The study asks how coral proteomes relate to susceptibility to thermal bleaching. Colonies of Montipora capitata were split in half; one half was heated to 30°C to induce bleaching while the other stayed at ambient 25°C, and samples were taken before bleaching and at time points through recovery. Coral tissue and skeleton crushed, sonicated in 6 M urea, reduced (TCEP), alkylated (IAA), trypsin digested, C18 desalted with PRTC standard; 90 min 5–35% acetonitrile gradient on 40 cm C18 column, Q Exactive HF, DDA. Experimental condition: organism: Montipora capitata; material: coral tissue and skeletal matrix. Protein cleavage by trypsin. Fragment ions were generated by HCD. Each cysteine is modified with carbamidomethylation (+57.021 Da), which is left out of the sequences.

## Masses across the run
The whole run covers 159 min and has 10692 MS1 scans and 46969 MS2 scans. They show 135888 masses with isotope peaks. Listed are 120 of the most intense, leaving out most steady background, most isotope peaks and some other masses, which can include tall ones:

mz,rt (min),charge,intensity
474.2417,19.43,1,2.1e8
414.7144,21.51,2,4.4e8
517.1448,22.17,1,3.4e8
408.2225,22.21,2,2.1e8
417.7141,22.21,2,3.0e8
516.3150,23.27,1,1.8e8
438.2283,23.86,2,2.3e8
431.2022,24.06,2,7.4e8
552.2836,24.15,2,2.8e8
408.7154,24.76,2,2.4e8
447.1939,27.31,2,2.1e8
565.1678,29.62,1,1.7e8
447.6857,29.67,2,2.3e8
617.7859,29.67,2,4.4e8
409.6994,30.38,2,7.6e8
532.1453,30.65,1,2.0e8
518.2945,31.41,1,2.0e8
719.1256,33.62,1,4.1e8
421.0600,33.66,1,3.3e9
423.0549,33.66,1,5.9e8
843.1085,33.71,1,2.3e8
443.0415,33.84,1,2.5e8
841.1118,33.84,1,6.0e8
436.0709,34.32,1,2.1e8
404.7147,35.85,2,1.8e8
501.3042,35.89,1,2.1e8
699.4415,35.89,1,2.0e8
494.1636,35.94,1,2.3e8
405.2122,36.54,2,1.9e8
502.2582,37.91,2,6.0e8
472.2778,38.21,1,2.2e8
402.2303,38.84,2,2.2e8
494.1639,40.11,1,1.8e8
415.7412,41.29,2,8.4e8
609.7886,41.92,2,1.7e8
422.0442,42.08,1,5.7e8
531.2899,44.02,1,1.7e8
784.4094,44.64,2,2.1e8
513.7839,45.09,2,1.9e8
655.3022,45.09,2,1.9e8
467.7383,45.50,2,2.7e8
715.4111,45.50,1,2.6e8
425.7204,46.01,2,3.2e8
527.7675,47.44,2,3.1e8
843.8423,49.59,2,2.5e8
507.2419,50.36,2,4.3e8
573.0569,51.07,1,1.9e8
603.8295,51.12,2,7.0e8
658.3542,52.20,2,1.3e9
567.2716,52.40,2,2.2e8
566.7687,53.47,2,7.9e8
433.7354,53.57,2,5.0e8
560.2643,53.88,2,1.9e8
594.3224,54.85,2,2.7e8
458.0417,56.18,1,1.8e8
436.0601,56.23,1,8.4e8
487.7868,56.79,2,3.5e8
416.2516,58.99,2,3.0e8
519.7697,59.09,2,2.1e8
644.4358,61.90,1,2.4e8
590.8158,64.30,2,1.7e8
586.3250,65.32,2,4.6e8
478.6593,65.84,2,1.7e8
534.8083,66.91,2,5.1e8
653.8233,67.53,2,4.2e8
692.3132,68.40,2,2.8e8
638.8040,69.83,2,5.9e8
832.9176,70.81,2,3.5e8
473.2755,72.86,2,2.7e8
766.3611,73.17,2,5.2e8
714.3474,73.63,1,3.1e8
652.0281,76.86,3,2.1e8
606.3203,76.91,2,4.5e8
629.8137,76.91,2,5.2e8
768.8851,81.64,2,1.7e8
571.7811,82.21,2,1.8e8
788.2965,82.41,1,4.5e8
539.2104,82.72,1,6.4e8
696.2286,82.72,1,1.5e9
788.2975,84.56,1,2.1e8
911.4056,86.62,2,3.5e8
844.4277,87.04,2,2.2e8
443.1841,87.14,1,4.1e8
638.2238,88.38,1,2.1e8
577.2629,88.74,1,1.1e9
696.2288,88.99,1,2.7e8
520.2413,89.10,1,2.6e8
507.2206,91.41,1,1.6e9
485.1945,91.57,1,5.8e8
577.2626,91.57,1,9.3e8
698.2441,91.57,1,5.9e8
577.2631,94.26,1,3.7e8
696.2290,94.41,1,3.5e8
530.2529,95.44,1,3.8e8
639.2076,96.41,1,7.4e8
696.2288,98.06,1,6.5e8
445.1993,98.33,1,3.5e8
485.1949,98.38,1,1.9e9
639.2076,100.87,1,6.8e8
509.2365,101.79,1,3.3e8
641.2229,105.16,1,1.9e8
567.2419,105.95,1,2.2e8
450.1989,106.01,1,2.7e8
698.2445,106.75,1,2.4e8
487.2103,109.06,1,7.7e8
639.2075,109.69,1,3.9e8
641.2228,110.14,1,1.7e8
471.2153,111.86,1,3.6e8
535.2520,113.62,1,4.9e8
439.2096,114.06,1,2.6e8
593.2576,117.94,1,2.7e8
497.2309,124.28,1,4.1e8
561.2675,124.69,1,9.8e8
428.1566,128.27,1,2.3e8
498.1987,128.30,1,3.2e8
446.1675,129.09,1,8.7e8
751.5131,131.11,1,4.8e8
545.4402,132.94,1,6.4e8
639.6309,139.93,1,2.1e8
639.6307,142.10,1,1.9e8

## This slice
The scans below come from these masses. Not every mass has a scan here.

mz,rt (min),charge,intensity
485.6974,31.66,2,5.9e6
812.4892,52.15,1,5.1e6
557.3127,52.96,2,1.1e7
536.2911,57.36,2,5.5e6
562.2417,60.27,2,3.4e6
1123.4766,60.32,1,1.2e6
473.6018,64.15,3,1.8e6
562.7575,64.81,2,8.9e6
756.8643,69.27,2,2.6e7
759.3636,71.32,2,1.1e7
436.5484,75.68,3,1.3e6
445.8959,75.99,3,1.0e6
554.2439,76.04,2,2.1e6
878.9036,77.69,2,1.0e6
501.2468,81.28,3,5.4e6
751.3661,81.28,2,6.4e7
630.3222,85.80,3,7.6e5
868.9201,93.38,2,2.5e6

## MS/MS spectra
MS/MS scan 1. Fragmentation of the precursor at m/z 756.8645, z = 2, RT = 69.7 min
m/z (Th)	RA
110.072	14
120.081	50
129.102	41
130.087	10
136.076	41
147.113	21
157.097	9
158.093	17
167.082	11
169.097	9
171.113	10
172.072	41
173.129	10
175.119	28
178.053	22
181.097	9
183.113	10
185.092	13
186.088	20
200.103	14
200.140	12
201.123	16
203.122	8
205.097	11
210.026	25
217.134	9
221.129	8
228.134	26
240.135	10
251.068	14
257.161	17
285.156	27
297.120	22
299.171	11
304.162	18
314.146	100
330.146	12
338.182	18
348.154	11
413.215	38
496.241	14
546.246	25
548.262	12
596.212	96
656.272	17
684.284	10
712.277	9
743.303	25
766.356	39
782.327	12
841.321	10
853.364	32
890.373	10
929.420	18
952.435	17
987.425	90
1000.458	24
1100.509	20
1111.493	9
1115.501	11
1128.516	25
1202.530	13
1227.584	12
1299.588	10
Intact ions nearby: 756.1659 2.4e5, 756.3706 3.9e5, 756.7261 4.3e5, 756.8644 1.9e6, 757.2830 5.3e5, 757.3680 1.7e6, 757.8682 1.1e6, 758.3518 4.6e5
Peptide matches: {"GNIVQAYPAMEYR via the M+1 peak": 0.75, "GN(deam)IVQAYPAMEYR": 0.10}
The 1 Da shift has two readings: isotope or deamidation.
Peak annotations (first sequence):
175.119 → y1
338.182 → y2
766.356 → y6
929.420 → y7
1000.458 → y8
1128.516 → y9
1227.584 → y10
172.072 → b2
285.156 → b3
158.093 → y1-NH3
1111.493 → y9-NH3
257.161 → a3
299.171 → internal VQA
136.076 → immonium Y

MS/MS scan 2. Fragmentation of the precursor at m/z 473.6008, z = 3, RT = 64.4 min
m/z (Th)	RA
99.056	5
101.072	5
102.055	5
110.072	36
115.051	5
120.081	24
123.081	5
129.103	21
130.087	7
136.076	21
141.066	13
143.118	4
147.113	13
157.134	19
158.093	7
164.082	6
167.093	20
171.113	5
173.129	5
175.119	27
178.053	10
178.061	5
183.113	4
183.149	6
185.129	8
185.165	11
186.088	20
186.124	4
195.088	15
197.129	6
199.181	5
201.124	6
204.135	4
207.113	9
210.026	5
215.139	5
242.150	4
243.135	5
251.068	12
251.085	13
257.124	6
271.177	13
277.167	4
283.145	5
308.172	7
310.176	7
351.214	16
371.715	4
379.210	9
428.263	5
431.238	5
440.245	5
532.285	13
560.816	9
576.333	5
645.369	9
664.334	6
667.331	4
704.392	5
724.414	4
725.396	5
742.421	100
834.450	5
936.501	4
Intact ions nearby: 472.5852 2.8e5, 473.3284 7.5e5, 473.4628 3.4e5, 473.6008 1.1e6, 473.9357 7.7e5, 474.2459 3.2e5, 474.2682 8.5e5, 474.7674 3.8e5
Peptide matches: {"GGAIALGHPLGATGAR": 0.99}
Peak annotations:
175.119 → y1
532.285 → y6
645.369 → y7
742.421 → y8
371.715 → y8++
440.245 → y9++
936.501 → y10
560.816 → y12++
115.051 → b2
186.088 → b3
724.414 → y8-H2O
725.396 → y8-NH3
431.238 → y9-H2O++
158.093 → a3
242.150 → internal GAI
308.172 → internal LGH
379.210 → internal ALGH
110.072 → immonium H

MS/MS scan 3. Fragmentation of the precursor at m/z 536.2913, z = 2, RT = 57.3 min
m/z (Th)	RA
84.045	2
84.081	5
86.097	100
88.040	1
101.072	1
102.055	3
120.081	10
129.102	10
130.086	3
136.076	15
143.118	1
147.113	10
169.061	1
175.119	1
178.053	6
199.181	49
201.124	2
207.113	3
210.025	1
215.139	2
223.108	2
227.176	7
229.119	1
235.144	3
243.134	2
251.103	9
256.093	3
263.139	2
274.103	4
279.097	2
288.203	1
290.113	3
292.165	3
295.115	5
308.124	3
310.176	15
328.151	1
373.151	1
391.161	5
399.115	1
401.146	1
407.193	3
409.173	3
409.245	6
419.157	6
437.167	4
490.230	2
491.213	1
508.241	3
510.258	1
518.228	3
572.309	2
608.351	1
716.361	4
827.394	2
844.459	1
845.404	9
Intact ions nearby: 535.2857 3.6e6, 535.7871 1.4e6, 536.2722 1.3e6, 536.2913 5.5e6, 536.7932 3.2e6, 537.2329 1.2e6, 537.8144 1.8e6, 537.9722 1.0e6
Peptide matches: {"LIEGSYVYK": 0.99}
Peak annotations:
147.113 → y1
310.176 → y2
409.245 → y3
572.309 → y4
716.361 → y6
845.404 → y7
227.176 → b2
129.102 → y1-H2O
130.086 → y1-NH3
292.165 → y2-H2O
827.394 → y7-H2O
199.181 → a2
215.139 → internal IE-CO
223.108 → internal SY-CO
235.144 → internal YV-CO
243.134 → internal IE
251.103 → internal SY
256.093 → internal EGS-H2O
263.139 → internal YV
274.103 → internal EGS
290.113 → internal GSY-H2O
308.124 → internal GSY
407.193 → internal GSYV
437.167 → internal EGSY
84.045 → immonium E-H2O
84.081 → immonium K-NH3
86.097 → immonium L/I
102.055 → immonium E
136.076 → immonium Y

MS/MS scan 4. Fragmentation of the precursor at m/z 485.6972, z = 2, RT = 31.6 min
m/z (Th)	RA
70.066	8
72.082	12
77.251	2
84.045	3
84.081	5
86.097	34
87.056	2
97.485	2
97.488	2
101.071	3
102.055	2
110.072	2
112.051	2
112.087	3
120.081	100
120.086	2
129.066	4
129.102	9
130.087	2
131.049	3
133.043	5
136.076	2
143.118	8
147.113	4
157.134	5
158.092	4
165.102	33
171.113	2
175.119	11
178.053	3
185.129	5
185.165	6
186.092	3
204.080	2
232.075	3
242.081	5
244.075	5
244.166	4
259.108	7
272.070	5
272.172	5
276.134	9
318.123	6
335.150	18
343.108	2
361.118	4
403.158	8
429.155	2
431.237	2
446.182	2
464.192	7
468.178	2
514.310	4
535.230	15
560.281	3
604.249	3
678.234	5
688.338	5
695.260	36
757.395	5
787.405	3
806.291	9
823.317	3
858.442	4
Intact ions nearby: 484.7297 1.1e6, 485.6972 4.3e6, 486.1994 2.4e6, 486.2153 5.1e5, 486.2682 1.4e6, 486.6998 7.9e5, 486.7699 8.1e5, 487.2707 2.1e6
Peptide matches: {"FQCAECR": 0.99}
Peak annotations:
175.119 → y1
335.150 → y2
464.192 → y3
535.230 → y4
695.260 → y5
823.317 → y6
276.134 → b2
158.092 → y1-NH3
318.123 → y2-NH3
446.182 → y3-H2O
678.234 → y5-NH3
806.291 → y6-NH3
403.158 → y6-H2O++
259.108 → b2-NH3
204.080 → internal CA-CO
232.075 → internal CA
343.108 → internal CAE-H2O
361.118 → internal CAE
84.045 → immonium E-H2O
101.071 → immonium Q
102.055 → immonium E
112.087 → immonium R-NH3
120.081 → immonium F
133.043 → immonium C(cam)

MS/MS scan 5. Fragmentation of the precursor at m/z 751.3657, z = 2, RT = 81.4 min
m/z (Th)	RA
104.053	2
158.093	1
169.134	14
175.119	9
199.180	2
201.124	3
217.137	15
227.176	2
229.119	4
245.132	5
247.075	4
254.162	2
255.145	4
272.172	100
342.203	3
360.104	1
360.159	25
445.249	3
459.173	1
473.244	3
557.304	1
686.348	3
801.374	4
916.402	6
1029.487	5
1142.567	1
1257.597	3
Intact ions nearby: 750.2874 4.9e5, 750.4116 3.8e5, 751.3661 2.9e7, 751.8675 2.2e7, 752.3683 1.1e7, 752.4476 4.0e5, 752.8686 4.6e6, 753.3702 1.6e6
Peptide matches: {"IMDLLDDEVADPR": 0.99}
Peak annotations:
175.119 → y1
272.172 → y2
557.304 → y5
686.348 → y6
801.374 → y7
916.402 → y8
1029.487 → y9
1142.567 → y10
1257.597 → y11
245.132 → b2
360.159 → b3
473.244 → b4
158.093 → y1-NH3
254.162 → y2-H2O
255.145 → y2-NH3
217.137 → a2
445.249 → a4
199.180 → internal LL-CO
201.124 → internal DL-CO
227.176 → internal LL
229.119 → internal DL
247.075 → internal MD
342.203 → internal DLL
360.104 → internal DDE
459.173 → internal DDEV
104.053 → immonium M

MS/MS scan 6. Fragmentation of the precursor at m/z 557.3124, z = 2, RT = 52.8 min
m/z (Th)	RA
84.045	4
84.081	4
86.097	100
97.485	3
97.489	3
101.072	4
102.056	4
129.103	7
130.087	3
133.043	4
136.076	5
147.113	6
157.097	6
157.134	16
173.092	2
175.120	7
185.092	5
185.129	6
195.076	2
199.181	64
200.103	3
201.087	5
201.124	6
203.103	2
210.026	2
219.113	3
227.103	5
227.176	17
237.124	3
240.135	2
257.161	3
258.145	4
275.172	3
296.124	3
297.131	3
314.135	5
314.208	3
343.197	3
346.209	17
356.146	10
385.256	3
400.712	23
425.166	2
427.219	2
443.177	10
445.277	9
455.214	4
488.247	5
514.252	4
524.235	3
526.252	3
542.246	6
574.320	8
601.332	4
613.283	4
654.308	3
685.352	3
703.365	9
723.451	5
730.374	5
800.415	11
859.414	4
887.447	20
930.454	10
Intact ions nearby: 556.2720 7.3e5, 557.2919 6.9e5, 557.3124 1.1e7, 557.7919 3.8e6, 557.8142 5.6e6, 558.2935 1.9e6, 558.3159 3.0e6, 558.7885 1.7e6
Peptide matches: unidentified

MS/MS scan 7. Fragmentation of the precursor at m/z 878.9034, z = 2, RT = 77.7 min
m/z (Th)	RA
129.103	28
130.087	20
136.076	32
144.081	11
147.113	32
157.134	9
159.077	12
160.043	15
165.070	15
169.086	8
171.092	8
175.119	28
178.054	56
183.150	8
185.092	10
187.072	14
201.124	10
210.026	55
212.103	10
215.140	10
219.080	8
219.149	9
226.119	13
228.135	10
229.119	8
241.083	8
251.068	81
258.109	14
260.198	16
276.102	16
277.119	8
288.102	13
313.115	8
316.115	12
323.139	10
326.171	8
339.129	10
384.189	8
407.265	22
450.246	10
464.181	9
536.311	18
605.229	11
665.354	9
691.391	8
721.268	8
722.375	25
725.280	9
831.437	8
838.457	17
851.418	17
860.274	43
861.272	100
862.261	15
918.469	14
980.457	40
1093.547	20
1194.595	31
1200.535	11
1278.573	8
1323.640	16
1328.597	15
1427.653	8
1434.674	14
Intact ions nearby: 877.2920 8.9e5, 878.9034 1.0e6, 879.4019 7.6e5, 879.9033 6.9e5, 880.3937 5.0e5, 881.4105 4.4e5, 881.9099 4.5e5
Peptide matches: {"GTM(ox)QETIEEGEEFLK": 0.99}
Peak annotations:
147.113 → y1
260.198 → y2
407.265 → y3
536.311 → y4
665.354 → y5
722.375 → y6
851.418 → y7
980.457 → y8
1093.547 → y9
1194.595 → y10
1323.640 → y11
159.077 → b2
129.103 → y1-H2O
130.087 → y1-NH3
1434.674 → y12-NH3
288.102 → b3-H2O
316.115 → internal EEG

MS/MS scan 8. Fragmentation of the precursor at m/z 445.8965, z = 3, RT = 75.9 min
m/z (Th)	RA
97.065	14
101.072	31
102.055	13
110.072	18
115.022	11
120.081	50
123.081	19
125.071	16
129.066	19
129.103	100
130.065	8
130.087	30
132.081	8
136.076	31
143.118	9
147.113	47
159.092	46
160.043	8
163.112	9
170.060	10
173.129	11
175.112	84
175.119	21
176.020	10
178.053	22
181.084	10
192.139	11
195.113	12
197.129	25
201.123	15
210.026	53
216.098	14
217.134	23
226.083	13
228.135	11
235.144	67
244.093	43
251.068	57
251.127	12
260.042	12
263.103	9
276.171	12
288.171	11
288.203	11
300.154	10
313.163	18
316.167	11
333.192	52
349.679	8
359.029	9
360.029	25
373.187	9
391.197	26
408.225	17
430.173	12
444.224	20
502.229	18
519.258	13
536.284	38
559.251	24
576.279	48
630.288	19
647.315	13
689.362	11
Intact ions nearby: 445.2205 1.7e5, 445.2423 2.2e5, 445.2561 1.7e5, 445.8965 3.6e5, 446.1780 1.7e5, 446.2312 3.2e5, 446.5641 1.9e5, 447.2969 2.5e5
Peptide matches: {"KFDQQINEWK": 0.99}
Peak annotations:
147.113 → y1
333.192 → y2
576.279 → y4
689.362 → y5
276.171 → b2
391.197 → b3
519.258 → b4
647.315 → b5
129.103 → y1-H2O
130.087 → y1-NH3
316.167 → y2-NH3
444.224 → y3-H2O
559.251 → y4-NH3
373.187 → b3-H2O
502.229 → b4-NH3
251.127 → b4-H2O++
630.288 → b5-NH3
430.173 → internal NEW
101.072 → immonium Q
102.055 → immonium E
120.081 → immonium F
159.092 → immonium W

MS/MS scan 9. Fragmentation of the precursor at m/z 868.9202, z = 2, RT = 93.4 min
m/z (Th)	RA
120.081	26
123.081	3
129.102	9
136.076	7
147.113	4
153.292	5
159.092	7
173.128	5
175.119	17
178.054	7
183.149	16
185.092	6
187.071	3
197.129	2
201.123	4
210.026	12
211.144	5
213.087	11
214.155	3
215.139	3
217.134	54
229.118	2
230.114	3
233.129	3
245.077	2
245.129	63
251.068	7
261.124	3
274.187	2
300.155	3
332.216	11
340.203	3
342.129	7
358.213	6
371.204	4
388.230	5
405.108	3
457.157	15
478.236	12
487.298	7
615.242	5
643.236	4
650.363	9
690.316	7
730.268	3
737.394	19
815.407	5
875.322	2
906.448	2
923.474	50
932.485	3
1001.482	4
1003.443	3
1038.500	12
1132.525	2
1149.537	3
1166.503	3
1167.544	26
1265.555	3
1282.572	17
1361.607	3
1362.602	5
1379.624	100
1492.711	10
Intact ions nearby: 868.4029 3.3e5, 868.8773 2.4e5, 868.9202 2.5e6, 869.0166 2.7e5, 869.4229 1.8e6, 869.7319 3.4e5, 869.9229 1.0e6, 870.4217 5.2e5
Peptide matches: unassigned

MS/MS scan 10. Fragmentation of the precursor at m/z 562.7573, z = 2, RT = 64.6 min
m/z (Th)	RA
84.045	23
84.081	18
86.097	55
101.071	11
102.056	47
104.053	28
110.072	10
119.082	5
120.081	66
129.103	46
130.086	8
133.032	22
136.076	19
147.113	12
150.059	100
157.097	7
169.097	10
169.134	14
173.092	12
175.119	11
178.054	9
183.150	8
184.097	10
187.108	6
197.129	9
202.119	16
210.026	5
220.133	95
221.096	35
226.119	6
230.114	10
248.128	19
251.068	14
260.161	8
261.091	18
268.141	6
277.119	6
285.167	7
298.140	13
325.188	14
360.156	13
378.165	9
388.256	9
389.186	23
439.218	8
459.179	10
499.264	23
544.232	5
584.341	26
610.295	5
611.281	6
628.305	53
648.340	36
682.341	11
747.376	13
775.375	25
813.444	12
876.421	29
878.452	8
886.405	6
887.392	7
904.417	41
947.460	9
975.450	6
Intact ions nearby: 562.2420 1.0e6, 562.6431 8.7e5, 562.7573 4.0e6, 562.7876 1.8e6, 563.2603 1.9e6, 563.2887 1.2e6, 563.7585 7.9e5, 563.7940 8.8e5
Peptide matches: {"QRVDEFEAM": 0.99}
Peak annotations:
150.059 → y1
221.096 → y2
285.167 → b2
499.264 → b4
628.305 → b5
775.375 → b6
904.417 → b7
975.450 → b8
268.141 → b2-NH3
610.295 → b5-H2O
611.281 → b5-NH3
886.405 → b7-H2O
887.392 → b7-NH3
101.071 → a1
747.376 → a6
876.421 → a7
947.460 → a8
84.045 → immonium E-H2O
102.056 → immonium E
104.053 → immonium M
120.081 → immonium F

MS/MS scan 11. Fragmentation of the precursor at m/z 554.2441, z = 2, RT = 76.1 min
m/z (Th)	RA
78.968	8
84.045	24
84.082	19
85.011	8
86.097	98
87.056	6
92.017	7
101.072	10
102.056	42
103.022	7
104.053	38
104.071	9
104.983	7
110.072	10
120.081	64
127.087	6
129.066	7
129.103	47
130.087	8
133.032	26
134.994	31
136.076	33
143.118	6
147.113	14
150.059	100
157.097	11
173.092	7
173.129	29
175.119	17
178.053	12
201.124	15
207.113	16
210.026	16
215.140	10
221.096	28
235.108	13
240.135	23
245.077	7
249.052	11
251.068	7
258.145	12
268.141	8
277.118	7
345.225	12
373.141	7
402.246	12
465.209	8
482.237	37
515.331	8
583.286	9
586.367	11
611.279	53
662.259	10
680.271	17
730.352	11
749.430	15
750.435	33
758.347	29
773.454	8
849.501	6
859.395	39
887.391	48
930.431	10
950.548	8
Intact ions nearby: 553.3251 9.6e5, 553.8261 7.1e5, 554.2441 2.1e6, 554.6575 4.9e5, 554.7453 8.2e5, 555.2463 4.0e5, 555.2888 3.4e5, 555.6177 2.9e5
Against scan 10, the neutral mass is about 17.03 Da lighter. Shared peaks include scan 10's y1 and y2. Shifted by that mass: that scan's b2 to 268.141, b4 to 482.237, b5 to 611.279, b6 to 758.347, b7 to 887.391.
Peptide matches: {"(pyro)-QRVDEFEAM": 0.99}
Peak annotations:
150.059 → y1
221.096 → y2
268.141 → b2
482.237 → b4
611.279 → b5
758.347 → b6
887.391 → b7
465.209 → b4-NH3
84.045 → a1
583.286 → a5
730.352 → a6
859.395 → a7
101.072 → immonium Q
102.056 → immonium E
104.053 → immonium M
120.081 → immonium F

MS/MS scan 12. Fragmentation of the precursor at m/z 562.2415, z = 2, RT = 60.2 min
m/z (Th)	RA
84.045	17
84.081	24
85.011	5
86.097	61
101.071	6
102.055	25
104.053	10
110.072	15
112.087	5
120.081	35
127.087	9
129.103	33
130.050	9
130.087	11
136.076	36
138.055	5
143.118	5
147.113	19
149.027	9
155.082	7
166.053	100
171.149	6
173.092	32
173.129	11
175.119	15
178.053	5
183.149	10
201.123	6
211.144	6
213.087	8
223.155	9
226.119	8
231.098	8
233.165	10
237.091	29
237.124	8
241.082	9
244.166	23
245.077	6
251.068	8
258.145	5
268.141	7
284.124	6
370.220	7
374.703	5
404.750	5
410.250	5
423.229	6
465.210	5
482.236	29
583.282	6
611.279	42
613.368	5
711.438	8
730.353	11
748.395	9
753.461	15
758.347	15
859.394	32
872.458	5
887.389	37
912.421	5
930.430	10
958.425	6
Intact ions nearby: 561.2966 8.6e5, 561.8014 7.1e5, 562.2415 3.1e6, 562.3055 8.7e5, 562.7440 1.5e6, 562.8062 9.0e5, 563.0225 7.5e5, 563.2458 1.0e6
Against scan 11, the neutral mass is about 15.99 Da heavier. The peaks in common include that scan's b2, b4, b5, b6 and b7. Shifted by that mass: scan 11's y1 to 166.053, y2 to 237.091.
Peptide matches: {"(pyro)-QRVDEFEAM(ox)": 0.99}
Peak annotations:
166.053 → y1
237.091 → y2
268.141 → b2
482.236 → b4
611.279 → b5
758.347 → b6
887.389 → b7
958.425 → b8
173.092 → y2-CH4SO
465.210 → b4-NH3
84.045 → a1
583.282 → a5
730.353 → a6
859.394 → a7
930.430 → a8
101.071 → immonium Q
102.055 → immonium E
104.053 → immonium M
112.087 → immonium R-NH3
120.081 → immonium F

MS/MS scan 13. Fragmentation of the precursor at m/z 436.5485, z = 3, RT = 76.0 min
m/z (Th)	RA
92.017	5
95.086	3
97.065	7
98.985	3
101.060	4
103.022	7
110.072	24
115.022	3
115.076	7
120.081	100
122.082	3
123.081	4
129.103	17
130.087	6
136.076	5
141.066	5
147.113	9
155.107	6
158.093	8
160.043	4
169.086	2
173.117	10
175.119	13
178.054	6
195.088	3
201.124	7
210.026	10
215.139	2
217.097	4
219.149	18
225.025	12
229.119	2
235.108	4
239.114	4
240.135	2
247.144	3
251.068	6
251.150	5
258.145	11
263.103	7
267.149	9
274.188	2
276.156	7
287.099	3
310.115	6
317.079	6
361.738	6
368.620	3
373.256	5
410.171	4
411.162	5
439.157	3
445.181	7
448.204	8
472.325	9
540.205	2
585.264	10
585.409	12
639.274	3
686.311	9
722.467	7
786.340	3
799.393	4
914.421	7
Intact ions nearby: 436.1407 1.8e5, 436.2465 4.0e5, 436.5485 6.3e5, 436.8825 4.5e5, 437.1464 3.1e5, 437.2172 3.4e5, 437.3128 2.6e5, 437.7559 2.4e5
Peptide matches: not identified

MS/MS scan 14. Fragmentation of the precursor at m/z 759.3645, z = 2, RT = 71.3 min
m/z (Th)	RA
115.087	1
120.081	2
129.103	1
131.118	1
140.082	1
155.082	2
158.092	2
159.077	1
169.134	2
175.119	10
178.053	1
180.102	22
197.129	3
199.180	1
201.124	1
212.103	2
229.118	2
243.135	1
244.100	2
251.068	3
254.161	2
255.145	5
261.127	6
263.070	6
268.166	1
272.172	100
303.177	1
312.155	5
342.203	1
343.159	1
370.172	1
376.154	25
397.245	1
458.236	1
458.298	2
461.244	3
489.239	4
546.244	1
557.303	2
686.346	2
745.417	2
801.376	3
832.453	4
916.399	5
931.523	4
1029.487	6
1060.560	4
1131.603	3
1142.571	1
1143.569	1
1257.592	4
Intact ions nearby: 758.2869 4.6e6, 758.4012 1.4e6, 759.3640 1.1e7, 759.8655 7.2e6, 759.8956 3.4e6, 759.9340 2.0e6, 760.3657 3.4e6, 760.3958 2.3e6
Relative to scan 5, this peptide measures about 16.00 Da heavier. The peaks in common include that scan's y2, y5, y6, y7, y8, y9, y10 and y11. Shifted by that mass: scan 5's b2 to 261.127, b3 to 376.154, b4 to 489.239.
Peptide matches: {"IM(ox)DLLDDEVADPR": 0.99}
Peak annotations:
175.119 → y1
272.172 → y2
458.236 → y4
557.303 → y5
686.346 → y6
801.376 → y7
916.399 → y8
1029.487 → y9
1142.571 → y10
1257.592 → y11
261.127 → b2
376.154 → b3
489.239 → b4
158.092 → y1-NH3
254.161 → y2-H2O
255.145 → y2-NH3
370.172 → y3-NH3
197.129 → b2-CH4SO
312.155 → b3-CH4SO
461.244 → a4
201.124 → internal DL-CO
229.118 → internal DL
263.070 → internal M(ox)D
342.203 → internal DLL
1143.569 → y10 isotope

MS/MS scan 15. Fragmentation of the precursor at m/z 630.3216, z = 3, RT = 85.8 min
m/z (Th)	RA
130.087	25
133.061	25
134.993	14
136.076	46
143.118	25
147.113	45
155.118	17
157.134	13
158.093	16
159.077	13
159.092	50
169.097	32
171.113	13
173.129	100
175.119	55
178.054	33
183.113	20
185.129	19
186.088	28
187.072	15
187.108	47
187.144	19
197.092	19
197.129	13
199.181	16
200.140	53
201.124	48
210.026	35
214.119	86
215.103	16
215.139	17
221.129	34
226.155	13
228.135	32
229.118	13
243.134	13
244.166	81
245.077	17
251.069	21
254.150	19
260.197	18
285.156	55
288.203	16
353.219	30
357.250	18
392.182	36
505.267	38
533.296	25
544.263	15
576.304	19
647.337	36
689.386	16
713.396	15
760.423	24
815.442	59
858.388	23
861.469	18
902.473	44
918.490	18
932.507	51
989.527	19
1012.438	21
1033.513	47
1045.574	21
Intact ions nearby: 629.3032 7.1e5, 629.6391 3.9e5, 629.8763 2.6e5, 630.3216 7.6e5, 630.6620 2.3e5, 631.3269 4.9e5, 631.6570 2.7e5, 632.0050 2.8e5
Peptide matches: no confident match

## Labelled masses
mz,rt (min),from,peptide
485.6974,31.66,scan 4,FQCAECR
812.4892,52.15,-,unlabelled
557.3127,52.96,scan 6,unlabelled
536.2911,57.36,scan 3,LIEGSYVYK
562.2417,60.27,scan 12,(pyro)-QRVDEFEAM(ox)
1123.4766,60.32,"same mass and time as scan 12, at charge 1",(pyro)-QRVDEFEAM(ox)
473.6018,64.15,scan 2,GGAIALGHPLGATGAR
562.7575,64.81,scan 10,QRVDEFEAM
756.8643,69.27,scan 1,GNIVQAYPAMEYR via the M+1 peak (uncertain)
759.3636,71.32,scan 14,IM(ox)DLLDDEVADPR
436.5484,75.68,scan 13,unlabelled
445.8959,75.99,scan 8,KFDQQINEWK
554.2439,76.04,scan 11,(pyro)-QRVDEFEAM
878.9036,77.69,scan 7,GTM(ox)QETIEEGEEFLK
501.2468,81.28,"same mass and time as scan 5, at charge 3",IMDLLDDEVADPR
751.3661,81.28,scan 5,IMDLLDDEVADPR
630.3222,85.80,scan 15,unlabelled
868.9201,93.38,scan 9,unlabelled